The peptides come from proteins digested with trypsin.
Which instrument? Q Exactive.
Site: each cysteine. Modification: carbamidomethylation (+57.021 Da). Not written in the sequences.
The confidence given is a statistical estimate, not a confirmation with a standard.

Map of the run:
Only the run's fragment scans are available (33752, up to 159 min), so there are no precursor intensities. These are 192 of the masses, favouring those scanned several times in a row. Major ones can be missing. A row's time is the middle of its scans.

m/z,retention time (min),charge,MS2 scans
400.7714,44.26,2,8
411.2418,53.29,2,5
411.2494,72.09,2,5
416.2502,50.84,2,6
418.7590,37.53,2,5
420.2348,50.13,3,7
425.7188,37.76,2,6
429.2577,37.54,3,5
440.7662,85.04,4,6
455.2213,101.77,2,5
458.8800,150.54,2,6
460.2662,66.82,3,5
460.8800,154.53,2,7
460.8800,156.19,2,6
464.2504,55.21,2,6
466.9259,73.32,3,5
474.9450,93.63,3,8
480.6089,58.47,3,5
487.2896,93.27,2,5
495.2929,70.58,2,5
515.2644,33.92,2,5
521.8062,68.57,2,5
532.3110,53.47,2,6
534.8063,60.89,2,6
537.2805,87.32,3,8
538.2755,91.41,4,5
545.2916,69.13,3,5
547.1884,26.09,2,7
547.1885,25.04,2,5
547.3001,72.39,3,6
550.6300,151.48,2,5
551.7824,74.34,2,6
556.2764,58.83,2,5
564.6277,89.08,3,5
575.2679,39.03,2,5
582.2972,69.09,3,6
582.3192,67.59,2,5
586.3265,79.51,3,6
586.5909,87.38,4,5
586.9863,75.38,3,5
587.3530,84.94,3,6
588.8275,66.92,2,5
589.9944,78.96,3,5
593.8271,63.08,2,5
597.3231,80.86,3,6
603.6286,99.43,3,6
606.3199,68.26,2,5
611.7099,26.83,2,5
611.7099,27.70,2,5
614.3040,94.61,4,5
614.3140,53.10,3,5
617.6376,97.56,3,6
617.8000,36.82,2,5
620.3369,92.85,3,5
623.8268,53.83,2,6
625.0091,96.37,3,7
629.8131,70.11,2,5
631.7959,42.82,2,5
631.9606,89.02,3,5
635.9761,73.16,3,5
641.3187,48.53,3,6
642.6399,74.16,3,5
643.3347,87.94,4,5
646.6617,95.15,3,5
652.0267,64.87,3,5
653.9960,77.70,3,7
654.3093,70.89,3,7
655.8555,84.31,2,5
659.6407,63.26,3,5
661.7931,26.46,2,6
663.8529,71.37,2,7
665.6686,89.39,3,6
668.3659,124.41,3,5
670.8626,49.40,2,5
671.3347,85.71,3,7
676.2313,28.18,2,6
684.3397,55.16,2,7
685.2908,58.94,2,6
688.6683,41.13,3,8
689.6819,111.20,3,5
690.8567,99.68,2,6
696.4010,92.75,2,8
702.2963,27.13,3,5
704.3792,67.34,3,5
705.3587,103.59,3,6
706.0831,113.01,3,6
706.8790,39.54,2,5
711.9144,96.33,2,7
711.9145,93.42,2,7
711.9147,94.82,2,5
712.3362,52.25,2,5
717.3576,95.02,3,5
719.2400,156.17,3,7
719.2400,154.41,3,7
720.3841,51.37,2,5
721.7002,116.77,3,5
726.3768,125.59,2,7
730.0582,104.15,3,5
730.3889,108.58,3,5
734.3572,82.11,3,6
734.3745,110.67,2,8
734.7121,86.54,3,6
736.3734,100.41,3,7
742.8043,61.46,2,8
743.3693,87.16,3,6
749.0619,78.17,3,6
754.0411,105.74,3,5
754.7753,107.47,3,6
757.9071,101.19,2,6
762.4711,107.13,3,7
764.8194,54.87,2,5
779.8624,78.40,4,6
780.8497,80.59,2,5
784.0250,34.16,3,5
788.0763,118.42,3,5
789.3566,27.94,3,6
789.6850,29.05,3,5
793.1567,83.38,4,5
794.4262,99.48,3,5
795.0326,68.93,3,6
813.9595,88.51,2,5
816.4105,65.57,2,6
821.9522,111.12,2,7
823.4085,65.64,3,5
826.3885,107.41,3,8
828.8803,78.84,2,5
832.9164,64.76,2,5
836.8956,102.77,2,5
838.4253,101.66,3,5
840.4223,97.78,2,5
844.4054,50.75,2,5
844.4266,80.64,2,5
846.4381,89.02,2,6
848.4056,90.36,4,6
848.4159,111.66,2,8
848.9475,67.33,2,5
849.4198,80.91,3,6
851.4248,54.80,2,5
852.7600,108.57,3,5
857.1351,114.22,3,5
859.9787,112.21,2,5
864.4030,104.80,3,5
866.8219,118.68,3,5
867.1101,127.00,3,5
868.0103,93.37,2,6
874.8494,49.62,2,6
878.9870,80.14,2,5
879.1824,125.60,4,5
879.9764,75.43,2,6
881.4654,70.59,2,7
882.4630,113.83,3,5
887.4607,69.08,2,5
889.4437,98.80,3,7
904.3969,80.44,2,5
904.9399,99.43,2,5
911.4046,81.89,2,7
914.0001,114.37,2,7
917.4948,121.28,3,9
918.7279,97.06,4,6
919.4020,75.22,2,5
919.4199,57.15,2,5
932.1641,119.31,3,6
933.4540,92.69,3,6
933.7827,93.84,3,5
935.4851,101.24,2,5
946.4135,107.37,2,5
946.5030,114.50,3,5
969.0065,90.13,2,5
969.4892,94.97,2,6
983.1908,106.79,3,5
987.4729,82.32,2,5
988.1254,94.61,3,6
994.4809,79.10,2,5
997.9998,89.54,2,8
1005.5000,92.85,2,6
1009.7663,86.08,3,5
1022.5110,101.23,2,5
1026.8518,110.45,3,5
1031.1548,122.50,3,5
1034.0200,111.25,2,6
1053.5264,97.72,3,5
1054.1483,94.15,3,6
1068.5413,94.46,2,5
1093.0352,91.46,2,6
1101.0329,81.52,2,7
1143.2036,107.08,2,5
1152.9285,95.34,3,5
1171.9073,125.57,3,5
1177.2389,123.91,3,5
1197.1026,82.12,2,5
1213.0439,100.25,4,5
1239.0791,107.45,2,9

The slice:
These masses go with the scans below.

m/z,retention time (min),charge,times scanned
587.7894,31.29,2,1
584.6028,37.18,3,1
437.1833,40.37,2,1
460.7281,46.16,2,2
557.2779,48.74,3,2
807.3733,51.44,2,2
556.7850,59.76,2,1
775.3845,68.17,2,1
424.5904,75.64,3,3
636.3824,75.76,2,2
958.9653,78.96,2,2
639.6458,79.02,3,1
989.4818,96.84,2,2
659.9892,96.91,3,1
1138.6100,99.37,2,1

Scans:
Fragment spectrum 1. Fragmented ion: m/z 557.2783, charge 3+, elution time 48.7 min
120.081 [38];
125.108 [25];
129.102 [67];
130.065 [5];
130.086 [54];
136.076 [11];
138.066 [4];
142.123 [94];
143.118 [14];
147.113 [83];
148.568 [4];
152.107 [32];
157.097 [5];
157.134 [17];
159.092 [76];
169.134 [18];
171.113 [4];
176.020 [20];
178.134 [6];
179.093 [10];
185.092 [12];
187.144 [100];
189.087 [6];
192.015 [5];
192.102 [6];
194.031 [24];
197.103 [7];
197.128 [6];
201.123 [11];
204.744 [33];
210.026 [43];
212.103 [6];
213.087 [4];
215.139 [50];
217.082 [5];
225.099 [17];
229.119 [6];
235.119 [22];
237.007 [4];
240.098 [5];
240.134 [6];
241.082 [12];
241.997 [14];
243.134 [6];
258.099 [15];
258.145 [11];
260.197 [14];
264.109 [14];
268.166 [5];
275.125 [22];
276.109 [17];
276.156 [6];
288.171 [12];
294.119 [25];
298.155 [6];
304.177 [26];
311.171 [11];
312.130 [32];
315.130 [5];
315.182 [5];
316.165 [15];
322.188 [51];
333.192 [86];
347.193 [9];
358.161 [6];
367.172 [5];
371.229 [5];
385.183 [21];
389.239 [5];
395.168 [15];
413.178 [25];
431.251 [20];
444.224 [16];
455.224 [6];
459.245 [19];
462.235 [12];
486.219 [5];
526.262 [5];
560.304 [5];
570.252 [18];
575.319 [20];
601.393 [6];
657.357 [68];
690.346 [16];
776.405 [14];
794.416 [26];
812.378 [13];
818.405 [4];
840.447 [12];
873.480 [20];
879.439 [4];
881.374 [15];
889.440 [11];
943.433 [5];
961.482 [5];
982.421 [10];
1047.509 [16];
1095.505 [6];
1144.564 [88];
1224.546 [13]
Rank 1: LTSSHPSAAQDIEWK (confidence 0.99)
Peak labels: 129.10 y1-H2O, 130.09 y1-NH3, 147.11 y1, 159.09 immonium W, 187.14 a2, 197.13 b2-H2O, 215.14 b2, 294.12 SSH-H2O internal, 312.13 SSH internal, 315.13 AQD internal, 315.18 y2-H2O, 316.17 y2-NH3, 333.19 y2, 358.16 DIE internal, 413.18 TSSH internal, 444.22 y3-H2O, 455.22 PSAAQ internal, 462.24 y3, 486.22 QDIE internal, 526.26 b5, 570.25 PSAAQD internal, 575.32 y4, 690.35 y5, 818.41 y6, 889.44 y7, 1047.51 y9, 1095.51 b11, 1144.56 y10

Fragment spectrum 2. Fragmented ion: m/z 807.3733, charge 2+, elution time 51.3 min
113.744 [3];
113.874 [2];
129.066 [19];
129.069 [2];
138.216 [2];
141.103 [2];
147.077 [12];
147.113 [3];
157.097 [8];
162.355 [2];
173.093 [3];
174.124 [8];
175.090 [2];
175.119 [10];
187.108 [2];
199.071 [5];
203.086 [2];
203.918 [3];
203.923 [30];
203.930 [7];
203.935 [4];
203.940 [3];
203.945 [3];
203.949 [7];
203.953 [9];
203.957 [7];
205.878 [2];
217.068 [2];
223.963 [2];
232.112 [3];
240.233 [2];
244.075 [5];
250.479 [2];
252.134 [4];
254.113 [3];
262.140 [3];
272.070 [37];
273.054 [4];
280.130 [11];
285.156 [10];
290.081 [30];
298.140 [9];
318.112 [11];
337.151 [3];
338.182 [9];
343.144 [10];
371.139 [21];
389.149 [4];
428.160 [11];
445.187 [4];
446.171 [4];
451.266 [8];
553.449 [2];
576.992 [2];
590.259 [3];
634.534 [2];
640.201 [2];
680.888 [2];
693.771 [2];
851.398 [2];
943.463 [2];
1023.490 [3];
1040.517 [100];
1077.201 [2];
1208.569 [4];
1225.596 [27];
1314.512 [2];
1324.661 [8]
Rank 1: ECVGQPNTNYIYR (confidence 0.99)
Peak labels: 157.10 VG internal, 175.12 y1, 272.07 b2-H2O, 285.16 VGQ internal, 290.08 b2, 338.18 y2, 371.14 b3-H2O, 389.15 b3, 428.16 b4-H2O, 445.19 CVGQ internal, 446.17 b4, 451.27 y3, 590.26 PNTNY internal, 943.46 y7, 1023.49 y8-NH3, 1040.52 y8, 1208.57 y10-NH3, 1225.60 y10, 1324.66 y11

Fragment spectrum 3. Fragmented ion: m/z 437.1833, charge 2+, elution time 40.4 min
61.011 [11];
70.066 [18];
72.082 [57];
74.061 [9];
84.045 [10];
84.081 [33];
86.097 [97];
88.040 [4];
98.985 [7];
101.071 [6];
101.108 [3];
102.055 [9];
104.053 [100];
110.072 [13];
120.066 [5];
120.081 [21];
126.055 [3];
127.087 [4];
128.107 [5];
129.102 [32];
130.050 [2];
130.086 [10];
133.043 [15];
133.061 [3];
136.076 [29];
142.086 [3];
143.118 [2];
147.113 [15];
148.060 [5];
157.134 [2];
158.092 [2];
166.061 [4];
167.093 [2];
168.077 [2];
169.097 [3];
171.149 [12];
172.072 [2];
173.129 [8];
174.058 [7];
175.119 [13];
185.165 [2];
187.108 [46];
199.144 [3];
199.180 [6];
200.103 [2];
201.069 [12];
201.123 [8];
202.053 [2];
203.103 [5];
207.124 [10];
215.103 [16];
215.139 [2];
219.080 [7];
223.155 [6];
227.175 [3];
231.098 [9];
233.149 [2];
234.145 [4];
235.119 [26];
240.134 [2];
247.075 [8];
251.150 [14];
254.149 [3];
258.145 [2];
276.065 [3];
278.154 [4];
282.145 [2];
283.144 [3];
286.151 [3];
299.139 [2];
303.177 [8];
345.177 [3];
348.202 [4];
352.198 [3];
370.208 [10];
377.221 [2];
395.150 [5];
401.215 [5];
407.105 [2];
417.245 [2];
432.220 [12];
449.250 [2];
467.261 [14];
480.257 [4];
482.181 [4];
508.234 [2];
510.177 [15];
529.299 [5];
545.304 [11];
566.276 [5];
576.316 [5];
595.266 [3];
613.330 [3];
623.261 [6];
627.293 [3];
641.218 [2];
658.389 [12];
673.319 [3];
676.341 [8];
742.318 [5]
Rank 1: MDCPHLT (confidence 0.90)
Peak labels: 70.07 immonium P, 74.06 immonium T, 86.10 immonium L/I, 88.04 immonium D, 102.06 y1-H2O, 104.05 immonium M, 110.07 immonium H, 120.07 y1, 133.04 immonium C(cam), 215.14 y2-H2O, 219.08 a2, 233.15 y2, 247.08 b2, 348.20 PHL internal, 352.20 y3-H2O, 370.21 y3, 395.15 CPH internal, 407.11 b3, 449.25 y4-H2O, 467.26 y4, 508.23 CPHL internal, 510.18 DCPH internal, 627.29 y5, 641.22 b5, 742.32 y6

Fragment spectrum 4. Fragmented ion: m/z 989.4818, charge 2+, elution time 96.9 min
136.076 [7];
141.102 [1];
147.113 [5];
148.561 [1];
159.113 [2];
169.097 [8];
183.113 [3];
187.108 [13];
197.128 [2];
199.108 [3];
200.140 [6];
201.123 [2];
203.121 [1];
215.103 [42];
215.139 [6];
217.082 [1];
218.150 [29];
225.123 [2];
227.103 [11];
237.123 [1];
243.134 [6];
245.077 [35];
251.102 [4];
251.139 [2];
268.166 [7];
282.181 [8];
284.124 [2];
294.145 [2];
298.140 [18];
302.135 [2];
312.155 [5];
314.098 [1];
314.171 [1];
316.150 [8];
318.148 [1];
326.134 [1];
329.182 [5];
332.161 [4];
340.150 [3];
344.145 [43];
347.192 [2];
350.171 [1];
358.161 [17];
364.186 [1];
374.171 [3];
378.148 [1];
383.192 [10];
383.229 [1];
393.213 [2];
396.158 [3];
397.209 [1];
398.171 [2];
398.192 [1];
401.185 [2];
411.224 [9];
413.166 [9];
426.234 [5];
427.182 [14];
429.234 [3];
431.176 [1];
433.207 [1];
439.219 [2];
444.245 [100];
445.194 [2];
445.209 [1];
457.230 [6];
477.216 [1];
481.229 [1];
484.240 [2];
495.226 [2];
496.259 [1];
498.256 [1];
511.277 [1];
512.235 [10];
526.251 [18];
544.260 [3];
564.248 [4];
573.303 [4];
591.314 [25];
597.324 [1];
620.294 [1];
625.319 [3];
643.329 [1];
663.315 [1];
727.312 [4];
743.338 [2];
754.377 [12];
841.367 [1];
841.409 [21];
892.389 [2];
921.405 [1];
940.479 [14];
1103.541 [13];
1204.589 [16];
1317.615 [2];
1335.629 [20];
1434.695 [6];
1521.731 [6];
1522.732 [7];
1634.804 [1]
Rank 1: VDELSVMTYVSYFPEAK (confidence 0.99)
Peak labels: 136.08 immonium Y, 147.11 y1, 187.11 a2, 199.11 PE-CO internal, 200.14 y2-H2O, 201.12 y2-NH3, 215.10 b2, 215.14 EL-CO internal, 217.08 DE-CO internal, 218.15 y2, 225.12 EL-H2O internal, 227.10 PE internal, 243.13 EL internal, 245.08 DE internal, 251.10 SY internal, 298.14 PEA internal, 316.15 a3, 318.15 SVM internal, 326.13 b3-H2O, 329.18 y3-H2O, 332.16 YVS-H2O internal, 340.15 DEL-H2O internal, 344.15 b3, 347.19 y3, 350.17 YVS internal, 358.16 DEL internal, 364.19 TYV internal, 374.17 FPE internal, 378.15 MTY-H2O internal, 396.16 MTY internal, 398.17 SYF internal, 426.23 y4-H2O, 429.23 a4, 439.22 b4-H2O, 444.25 y4, 445.19 DELS internal, 445.21 FPEA internal, 457.23 b4, 495.23 VMTY internal, 526.25 b5-H2O, 544.26 b5, 573.30 y5-H2O, 591.31 y5, 625.32 b6-H2O, 643.33 b6, 754.38 y6, 841.41 y7, 940.48 y8, 1103.54 y9, 1204.59 y10, 1317.62 y11-H2O, 1335.63 y11, 1434.70 y12, 1521.73 y13, 1522.73 y13 M+1, 1634.80 y14

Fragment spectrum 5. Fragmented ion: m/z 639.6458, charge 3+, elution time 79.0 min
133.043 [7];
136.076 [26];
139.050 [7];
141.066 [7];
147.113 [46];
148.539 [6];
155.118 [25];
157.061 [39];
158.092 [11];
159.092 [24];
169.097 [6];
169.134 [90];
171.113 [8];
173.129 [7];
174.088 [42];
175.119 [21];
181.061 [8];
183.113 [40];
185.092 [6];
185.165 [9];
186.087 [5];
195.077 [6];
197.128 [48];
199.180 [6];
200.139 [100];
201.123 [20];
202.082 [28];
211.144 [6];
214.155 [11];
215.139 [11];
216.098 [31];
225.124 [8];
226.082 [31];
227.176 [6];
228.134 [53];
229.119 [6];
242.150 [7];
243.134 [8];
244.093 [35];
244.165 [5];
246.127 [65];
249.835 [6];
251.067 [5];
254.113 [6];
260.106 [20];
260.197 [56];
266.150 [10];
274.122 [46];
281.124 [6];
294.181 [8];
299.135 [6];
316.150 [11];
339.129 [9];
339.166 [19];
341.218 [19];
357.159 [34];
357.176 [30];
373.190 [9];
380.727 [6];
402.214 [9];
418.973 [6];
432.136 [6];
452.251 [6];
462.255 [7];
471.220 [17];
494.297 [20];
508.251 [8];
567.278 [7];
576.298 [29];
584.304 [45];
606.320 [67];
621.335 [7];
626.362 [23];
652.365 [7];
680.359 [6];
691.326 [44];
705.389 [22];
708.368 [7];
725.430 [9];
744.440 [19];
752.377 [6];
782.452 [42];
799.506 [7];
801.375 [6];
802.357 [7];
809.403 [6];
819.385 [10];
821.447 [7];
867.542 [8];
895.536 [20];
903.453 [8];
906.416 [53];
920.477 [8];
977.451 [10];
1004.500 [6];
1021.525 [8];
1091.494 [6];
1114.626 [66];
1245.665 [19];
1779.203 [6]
Rank 1: NLENLLENASQDNSDLK (confidence 0.99)
Peak labels: 147.11 y1, 200.14 a2, 228.13 b2, 260.20 y2, 316.15 SDL internal, 339.17 b3-H2O, 341.22 NLL internal, 357.18 b3, 432.14 DNSD internal, 462.26 y4, 471.22 b4, 567.28 b5-NH3, 576.30 y5, 584.30 b5, 680.36 b6-NH3, 691.33 y6, 801.38 y7-H2O, 802.36 y7-NH3, 809.40 b7-NH3, 819.39 y7, 906.42 y8, 977.45 y9, 1091.49 y10

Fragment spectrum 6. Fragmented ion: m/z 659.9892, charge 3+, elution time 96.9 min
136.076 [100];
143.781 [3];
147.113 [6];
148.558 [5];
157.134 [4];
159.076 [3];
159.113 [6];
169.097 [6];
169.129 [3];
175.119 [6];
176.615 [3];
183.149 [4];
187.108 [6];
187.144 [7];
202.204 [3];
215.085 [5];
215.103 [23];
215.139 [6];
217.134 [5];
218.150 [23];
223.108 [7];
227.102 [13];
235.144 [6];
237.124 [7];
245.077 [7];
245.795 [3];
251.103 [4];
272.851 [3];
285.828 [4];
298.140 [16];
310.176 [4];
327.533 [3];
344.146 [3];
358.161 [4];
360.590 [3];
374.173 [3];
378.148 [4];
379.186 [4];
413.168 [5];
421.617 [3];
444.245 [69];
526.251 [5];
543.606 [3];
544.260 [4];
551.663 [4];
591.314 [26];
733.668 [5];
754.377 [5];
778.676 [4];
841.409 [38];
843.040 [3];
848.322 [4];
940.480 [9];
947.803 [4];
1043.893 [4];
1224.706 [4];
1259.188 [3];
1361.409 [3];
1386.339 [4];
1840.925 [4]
The same neutral mass as scan 4, at another charge and at about the same time. Recurring here: scan 4's b5, y1, y2, y4, y5, y6, y7 and y8.
Rank 1: VDELSVMTYVSYFPEAK (confidence 0.99)
Peak labels: 136.08 immonium Y, 147.11 y1, 187.11 a2, 215.10 b2, 218.15 y2, 223.11 SY-CO internal, 227.10 PE internal, 245.08 DE internal, 251.10 SY internal, 298.14 PEA internal, 344.15 b3, 358.16 DEL internal, 374.17 FPE internal, 444.25 y4, 526.25 b5-H2O, 544.26 b5, 591.31 y5, 754.38 y6, 841.41 y7, 940.48 y8

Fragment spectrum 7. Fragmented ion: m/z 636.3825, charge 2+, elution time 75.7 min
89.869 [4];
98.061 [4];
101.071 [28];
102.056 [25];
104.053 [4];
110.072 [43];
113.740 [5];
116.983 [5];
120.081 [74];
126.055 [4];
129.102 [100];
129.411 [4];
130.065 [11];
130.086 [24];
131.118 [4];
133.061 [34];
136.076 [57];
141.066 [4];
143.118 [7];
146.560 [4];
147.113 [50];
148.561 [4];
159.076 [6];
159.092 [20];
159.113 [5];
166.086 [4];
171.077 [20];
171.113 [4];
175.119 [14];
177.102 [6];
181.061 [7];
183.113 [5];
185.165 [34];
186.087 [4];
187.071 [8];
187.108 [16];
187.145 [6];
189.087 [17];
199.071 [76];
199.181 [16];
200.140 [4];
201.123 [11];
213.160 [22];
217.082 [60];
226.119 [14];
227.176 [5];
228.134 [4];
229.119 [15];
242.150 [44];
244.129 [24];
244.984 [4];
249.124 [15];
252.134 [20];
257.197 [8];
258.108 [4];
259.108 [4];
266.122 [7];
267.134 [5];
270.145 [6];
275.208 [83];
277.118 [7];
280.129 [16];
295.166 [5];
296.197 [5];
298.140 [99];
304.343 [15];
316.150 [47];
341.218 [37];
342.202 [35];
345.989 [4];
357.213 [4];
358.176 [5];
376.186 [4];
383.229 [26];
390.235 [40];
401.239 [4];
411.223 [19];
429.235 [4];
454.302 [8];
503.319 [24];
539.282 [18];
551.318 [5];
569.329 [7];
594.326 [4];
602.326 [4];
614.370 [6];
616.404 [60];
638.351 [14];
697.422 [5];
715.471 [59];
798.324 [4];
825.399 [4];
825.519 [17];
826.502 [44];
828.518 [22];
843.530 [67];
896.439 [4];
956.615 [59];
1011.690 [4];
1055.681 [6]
Rank 1: ESVIQVLIDKK (confidence 0.99)
Peak labels: 101.07 immonium Q, 102.06 a1, 129.10 y1-H2O, 130.09 y1-NH3, 147.11 y1, 159.11 SV-CO internal, 185.17 VI-CO internal, 187.11 SV internal, 189.09 a2, 199.07 b2-H2O, 199.18 LI-CO internal, 200.14 QV-CO internal, 201.12 ID-CO internal, 213.16 VI internal, 217.08 b2, 227.18 LI internal, 228.13 QV internal, 229.12 ID internal, 242.15 IQ internal, 244.13 DK internal, 257.20 y2-H2O, 275.21 y2, 298.14 b3-H2O, 316.15 b3, 341.22 VIQ internal, 342.20 LID internal, 357.21 IDK internal, 390.24 y3, 401.24 a4, 411.22 b4-H2O, 429.24 b4, 454.30 IQVL internal, 503.32 y4, 539.28 b5-H2O, 616.40 y5, 638.35 b6-H2O, 715.47 y6, 825.52 y7-H2O, 826.50 y7-NH3, 843.53 y7, 956.62 y8, 1055.68 y9

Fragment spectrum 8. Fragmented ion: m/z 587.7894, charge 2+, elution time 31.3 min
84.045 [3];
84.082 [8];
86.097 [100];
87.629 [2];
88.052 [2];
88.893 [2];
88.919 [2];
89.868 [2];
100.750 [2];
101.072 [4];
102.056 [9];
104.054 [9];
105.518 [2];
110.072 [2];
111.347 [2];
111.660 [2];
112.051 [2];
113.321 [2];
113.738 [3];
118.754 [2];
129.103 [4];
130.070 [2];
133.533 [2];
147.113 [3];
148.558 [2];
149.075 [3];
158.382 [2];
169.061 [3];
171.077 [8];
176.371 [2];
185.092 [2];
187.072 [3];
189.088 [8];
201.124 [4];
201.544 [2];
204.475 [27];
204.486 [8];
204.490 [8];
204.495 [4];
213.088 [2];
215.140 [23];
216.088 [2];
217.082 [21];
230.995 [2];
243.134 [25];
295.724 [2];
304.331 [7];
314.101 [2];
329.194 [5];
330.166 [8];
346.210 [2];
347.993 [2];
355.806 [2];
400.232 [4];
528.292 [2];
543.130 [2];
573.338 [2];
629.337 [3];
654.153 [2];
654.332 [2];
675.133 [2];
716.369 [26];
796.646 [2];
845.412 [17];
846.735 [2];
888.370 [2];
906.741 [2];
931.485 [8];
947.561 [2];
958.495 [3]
Rank 1: TDLESTQAGPR (confidence 0.99)
Peak labels: 84.05 immonium E-H2O, 86.10 immonium L/I, 101.07 immonium Q, 102.06 immonium E, 189.09 a2, 215.14 LE-CO internal, 217.08 b2, 243.13 LE internal, 329.19 y3, 330.17 b3, 400.23 y4, 528.29 y5, 629.34 y6, 716.37 y7, 845.41 y8, 958.50 y9

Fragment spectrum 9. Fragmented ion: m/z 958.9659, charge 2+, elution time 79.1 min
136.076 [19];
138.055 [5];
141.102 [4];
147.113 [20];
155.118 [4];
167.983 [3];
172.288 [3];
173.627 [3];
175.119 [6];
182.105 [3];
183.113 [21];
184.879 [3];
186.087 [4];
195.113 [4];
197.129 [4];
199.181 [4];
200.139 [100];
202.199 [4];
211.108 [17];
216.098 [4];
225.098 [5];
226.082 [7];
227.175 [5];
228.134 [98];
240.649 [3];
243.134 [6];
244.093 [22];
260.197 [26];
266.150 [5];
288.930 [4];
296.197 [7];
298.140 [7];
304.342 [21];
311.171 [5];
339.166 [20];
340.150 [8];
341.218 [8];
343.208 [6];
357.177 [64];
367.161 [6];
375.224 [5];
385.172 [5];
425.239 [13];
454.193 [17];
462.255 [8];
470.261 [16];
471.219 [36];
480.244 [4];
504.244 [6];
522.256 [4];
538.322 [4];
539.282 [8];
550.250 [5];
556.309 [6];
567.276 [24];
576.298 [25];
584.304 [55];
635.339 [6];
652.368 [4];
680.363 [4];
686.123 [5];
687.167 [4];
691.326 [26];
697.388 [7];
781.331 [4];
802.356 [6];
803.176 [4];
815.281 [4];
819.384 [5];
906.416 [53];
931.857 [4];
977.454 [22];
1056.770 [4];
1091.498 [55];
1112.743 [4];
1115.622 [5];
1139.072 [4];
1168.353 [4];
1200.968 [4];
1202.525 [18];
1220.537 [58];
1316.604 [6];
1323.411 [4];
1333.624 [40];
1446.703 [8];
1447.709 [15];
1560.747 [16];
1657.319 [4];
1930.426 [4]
Same neutral mass as scan 5, at another charge and at about the same time. Recurring here: that scan's y2, y4, y5, y6, y7, y8, y9 and y10.
Rank 1: NLENLLENASQDNSDLK (confidence 0.99)
Peak labels: 147.11 y1, 186.09 NA internal, 199.18 LL-CO internal, 200.14 a2, 211.11 b2-NH3, 216.10 SQ internal, 226.08 EN-H2O internal, 227.18 LL internal, 228.13 b2, 243.13 LE internal, 244.09 EN internal, 260.20 y2, 339.17 b3-H2O, 340.15 b3-NH3, 341.22 NLL internal, 357.18 b3, 375.22 y3, 454.19 b4-NH3, 462.26 y4, 470.26 LENL internal, 471.22 b4, 556.31 a5, 567.28 b5-NH3, 576.30 y5, 584.30 b5, 680.36 b6-NH3, 691.33 y6, 697.39 b6, 802.36 y7-NH3, 819.38 y7, 906.42 y8, 977.45 y9, 1091.50 y10, 1202.53 y11-H2O, 1220.54 y11, 1316.60 y12-NH3, 1333.62 y12, 1446.70 y13, 1560.75 y14

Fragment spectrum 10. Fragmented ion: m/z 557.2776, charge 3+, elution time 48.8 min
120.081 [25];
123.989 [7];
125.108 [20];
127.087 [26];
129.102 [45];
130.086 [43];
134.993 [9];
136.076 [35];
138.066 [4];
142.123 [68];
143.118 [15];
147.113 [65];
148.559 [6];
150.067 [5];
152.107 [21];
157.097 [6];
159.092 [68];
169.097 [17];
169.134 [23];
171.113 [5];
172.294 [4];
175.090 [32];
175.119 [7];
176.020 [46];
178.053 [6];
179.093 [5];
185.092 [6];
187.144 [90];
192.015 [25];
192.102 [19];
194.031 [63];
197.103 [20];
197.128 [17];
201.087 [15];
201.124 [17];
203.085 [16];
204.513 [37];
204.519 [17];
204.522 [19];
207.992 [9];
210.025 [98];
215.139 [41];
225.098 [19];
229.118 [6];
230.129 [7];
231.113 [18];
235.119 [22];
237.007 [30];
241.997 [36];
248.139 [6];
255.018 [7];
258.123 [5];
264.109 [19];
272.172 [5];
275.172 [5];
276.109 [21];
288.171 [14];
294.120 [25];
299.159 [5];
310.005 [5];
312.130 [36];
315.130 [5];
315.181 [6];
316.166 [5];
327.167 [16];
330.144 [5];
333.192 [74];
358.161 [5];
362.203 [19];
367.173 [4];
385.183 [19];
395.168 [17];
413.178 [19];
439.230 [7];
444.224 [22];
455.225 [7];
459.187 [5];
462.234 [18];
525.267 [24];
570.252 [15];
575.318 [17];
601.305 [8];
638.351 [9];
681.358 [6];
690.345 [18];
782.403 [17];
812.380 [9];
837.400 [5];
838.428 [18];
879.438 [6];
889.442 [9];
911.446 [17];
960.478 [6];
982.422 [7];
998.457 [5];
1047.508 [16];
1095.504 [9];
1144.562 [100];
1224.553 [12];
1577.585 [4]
Same precursor as scan 1 and at about the same time. Recurring here: that scan's y1, y2, y3, y4, y5, y7, y9 and y10.
Rank 1: LTSSHPSAAQDIEWK (confidence 0.99)
Peak labels: 129.10 y1-H2O, 130.09 y1-NH3, 147.11 y1, 159.09 immonium W, 187.14 a2, 197.13 b2-H2O, 215.14 b2, 294.12 SSH-H2O internal, 312.13 SSH internal, 315.13 AQD internal, 315.18 y2-H2O, 316.17 y2-NH3, 327.17 PSAA internal, 333.19 y2, 358.16 DIE internal, 413.18 TSSH internal, 444.22 y3-H2O, 455.23 PSAAQ internal, 462.23 y3, 570.25 PSAAQD internal, 575.32 y4, 690.35 y5, 889.44 y7, 960.48 y8, 1047.51 y9, 1095.50 b11, 1144.56 y10

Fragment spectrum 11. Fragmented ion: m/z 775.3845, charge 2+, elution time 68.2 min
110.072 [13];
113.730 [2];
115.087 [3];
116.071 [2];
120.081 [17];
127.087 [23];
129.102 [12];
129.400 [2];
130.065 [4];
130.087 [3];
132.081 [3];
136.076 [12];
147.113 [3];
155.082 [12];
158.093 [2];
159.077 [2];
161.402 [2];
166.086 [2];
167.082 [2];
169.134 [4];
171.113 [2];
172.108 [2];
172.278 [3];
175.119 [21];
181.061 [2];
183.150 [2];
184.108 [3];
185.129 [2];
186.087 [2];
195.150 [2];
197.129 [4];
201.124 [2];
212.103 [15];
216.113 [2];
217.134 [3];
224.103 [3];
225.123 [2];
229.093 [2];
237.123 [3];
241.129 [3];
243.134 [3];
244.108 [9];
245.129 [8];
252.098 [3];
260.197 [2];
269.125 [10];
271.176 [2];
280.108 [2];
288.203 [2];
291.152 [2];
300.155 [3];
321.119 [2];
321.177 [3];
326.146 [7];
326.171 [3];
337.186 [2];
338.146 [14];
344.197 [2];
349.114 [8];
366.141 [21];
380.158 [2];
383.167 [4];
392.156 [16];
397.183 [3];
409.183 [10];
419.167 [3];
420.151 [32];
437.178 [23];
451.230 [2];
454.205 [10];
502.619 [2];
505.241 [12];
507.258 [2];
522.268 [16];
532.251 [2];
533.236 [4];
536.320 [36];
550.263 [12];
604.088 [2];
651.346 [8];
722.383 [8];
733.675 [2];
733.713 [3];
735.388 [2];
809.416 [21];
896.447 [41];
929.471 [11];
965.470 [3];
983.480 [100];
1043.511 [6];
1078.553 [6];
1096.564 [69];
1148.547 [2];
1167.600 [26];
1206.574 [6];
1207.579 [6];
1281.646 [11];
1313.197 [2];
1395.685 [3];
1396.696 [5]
Rank 1: GPNNALSSSADTFLR (confidence 0.75); or none of these (confidence 0.25)
Peak labels: 120.08 immonium F, 127.09 a2, 155.08 b2, 158.09 y1-NH3, 159.08 SA internal, 175.12 y1, 184.11 PN-CO internal, 185.13 AL internal, 186.09 NA internal, 201.12 LS internal, 212.10 PN internal, 229.09 NN internal, 241.13 a3, 252.10 b3-NH3, 269.13 b3, 271.18 y2-NH3, 288.20 y2, 326.15 PNN internal, 366.14 b4-NH3, 383.17 b4, 397.18 PNNA internal, 437.18 b5-NH3, 454.21 b5, 536.32 y4, 550.26 b6-NH3, 651.35 y5, 722.38 y6, 809.42 y7, 896.45 y8, 965.47 y9-H2O, 983.48 y9, 1078.55 y10-H2O, 1096.56 y10, 1167.60 y11, 1281.65 y12, 1395.69 y13

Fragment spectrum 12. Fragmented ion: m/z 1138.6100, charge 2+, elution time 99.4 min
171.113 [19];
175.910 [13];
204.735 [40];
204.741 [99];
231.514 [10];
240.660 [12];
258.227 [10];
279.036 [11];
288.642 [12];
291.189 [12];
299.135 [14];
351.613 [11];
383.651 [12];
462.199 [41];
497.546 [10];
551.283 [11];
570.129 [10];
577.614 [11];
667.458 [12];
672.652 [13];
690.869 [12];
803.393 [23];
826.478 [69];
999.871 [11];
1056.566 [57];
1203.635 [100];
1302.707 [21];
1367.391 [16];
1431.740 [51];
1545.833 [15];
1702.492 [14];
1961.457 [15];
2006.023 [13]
Rank 1: GIVPSNYLEVFTEPEVQVVR as its M+1 isotope (confidence 0.90)
Peak labels: 171.11 b2, 299.14 PSN internal, 462.20 PSNY internal, 551.28 b6-NH3, 826.48 y7, 1056.57 y9, 1203.64 y10, 1302.71 y11, 1431.74 y12, 2006.02 y17

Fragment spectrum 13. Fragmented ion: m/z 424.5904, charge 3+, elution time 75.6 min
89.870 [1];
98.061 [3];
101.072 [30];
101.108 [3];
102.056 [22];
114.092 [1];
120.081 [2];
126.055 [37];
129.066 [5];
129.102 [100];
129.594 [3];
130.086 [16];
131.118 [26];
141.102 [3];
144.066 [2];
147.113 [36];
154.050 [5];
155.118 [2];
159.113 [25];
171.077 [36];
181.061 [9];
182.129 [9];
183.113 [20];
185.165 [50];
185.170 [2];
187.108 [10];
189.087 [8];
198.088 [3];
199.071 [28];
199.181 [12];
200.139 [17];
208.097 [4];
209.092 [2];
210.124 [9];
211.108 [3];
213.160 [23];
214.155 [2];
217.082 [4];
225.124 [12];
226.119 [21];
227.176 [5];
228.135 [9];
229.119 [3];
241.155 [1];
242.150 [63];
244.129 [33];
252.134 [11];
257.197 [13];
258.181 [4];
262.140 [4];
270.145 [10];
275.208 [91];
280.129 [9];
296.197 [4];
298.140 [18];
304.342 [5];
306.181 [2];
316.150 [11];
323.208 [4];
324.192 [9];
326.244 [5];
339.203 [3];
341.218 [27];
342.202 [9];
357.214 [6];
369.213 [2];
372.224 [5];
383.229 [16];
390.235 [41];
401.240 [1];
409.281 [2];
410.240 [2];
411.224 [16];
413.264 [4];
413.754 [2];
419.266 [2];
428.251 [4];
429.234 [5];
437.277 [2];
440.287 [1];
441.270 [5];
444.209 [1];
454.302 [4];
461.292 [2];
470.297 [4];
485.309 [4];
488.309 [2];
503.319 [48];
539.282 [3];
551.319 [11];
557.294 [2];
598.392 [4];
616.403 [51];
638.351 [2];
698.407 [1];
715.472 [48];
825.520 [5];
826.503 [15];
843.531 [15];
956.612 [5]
Same neutral mass as scan 7, at another charge and at about the same time. Shared peaks include scan 7's y1, y2, y3, y4, y5, y6, y7 and y8.
Rank 1: ESVIQVLIDKK (confidence 0.99)
Peak labels: 101.07 immonium Q, 101.11 immonium K, 102.06 a1, 129.10 y1-H2O, 129.59 y2-NH3 2+, 130.09 y1-NH3, 147.11 y1, 185.17 VI-CO internal, 187.11 y3-NH3 2+, 189.09 a2, 199.07 b2-H2O, 199.18 LI-CO internal, 200.14 QV-CO internal, 213.16 VI internal, 214.16 IQ-CO internal, 217.08 b2, 227.18 LI internal, 228.14 QV internal, 229.12 ID internal, 242.15 IQ internal, 244.13 DK internal, 257.20 y2-H2O, 258.18 y2-NH3, 275.21 y2, 298.14 b3-H2O, 316.15 b3, 326.24 VLI internal, 341.22 VIQ internal, 342.20 LID internal, 357.21 IDK internal, 372.22 y3-H2O, 390.24 y3, 401.24 a4, 411.22 b4-H2O, 413.26 y7-H2O 2+, 413.75 y7-NH3 2+, 428.25 SVIQ internal, 429.23 b4, 440.29 VIQV internal, 441.27 VLID internal, 454.30 IQVL internal, 470.30 y8-NH3 2+, 485.31 y4-H2O, 503.32 y4, 539.28 b5-H2O, 557.29 b5, 598.39 y5-H2O, 616.40 y5, 638.35 b6-H2O, 715.47 y6, 825.52 y7-H2O, 826.50 y7-NH3, 843.53 y7, 956.61 y8

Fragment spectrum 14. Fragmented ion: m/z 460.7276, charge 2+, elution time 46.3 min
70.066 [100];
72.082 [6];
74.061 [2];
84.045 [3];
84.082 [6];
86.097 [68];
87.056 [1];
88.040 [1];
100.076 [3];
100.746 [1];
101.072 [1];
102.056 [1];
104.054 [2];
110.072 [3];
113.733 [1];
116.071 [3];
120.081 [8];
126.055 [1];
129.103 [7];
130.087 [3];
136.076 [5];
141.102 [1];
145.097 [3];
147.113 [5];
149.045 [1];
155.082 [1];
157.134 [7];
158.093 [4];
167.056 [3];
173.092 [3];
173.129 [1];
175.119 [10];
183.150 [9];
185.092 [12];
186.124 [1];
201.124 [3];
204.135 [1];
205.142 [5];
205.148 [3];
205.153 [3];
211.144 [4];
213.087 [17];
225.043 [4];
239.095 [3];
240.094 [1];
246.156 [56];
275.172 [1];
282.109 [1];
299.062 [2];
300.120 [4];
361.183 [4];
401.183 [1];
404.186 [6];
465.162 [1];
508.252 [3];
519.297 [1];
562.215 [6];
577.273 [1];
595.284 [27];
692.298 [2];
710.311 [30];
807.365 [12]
Rank 1: LPDSFDAR (confidence 0.99)
Peak labels: 70.07 immonium P, 86.10 immonium L/I, 88.04 immonium D, 120.08 immonium F, 158.09 y1-NH3, 175.12 y1, 183.15 a2, 185.09 PD-CO internal, 211.14 b2, 213.09 PD internal, 246.16 y2, 282.11 PDS-H2O internal, 300.12 PDS internal, 361.18 y3, 404.19 y7 2+, 465.16 DSFD internal, 508.25 y4, 562.22 PDSFD internal, 577.27 y5-H2O, 595.28 y5, 692.30 y6-H2O, 710.31 y6, 807.37 y7

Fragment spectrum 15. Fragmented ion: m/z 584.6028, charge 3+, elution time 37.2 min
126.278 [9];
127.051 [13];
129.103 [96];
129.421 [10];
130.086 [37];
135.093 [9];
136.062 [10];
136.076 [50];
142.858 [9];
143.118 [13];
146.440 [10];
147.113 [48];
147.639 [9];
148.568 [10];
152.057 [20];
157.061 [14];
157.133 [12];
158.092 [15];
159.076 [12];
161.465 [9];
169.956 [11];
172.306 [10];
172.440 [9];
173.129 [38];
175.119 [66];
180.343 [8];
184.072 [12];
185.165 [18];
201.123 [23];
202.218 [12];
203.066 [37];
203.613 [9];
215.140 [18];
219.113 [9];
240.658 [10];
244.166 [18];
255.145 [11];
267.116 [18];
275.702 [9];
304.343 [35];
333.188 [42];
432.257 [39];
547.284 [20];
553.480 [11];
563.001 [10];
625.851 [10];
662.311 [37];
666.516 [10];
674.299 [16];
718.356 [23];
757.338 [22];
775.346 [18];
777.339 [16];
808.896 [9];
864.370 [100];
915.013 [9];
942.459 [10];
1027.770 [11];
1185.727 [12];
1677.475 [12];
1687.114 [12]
Rank 1: KVDSDETISDDDVSAR (confidence 0.99)
Peak labels: 158.09 y1-NH3, 175.12 y1, 333.19 y3, 432.26 y4, 547.28 y5, 662.31 y6, 674.30 b6, 757.34 b7-H2O, 775.35 b7, 777.34 y7, 864.37 y8

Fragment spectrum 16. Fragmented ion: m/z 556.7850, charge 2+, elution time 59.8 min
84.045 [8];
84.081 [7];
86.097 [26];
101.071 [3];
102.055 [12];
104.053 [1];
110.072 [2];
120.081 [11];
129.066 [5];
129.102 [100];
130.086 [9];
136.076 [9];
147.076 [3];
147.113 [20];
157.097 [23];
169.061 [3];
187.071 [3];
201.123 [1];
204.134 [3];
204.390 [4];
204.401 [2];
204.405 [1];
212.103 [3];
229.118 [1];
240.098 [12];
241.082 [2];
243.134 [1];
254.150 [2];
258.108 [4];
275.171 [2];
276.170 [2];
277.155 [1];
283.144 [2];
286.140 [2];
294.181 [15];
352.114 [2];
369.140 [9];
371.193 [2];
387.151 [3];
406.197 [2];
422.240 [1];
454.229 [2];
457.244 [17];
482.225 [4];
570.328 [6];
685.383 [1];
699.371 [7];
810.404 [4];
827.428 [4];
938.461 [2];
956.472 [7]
Rank 1: GVEQEIYFK (confidence 0.99)
Peak labels: 84.05 immonium E-H2O, 84.08 immonium K-NH3, 86.10 immonium L/I, 101.07 immonium Q, 102.06 immonium E, 120.08 immonium F, 129.10 a2, 130.09 y1-NH3, 136.08 immonium Y, 147.11 y1, 157.10 b2, 201.12 VE-CO internal, 229.12 VE internal, 240.10 EQ-H2O internal, 243.13 EI internal, 258.11 EQ internal, 276.17 y2-H2O, 277.16 y2-NH3, 286.14 b3, 294.18 y2, 369.14 EQE-H2O internal, 371.19 QEI internal, 387.15 EQE internal, 406.20 EIY internal, 457.24 y3, 570.33 y4, 699.37 y5, 810.40 y6-NH3, 827.43 y6, 938.46 y7-H2O, 956.47 y7

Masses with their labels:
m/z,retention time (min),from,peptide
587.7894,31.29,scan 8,TDLESTQAGPR
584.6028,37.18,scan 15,KVDSDETISDDDVSAR
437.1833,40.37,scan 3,MDCPHLT
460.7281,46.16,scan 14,LPDSFDAR
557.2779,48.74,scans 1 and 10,LTSSHPSAAQDIEWK
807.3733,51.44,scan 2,ECVGQPNTNYIYR
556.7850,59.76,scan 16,GVEQEIYFK
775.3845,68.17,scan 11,GPNNALSSSADTFLR (uncertain)
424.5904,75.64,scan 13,ESVIQVLIDKK
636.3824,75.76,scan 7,ESVIQVLIDKK
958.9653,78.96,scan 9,NLENLLENASQDNSDLK
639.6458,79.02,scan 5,NLENLLENASQDNSDLK
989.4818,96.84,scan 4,VDELSVMTYVSYFPEAK
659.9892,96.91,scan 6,VDELSVMTYVSYFPEAK
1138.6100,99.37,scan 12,GIVPSNYLEVFTEPEVQVVR as its M+1 isotope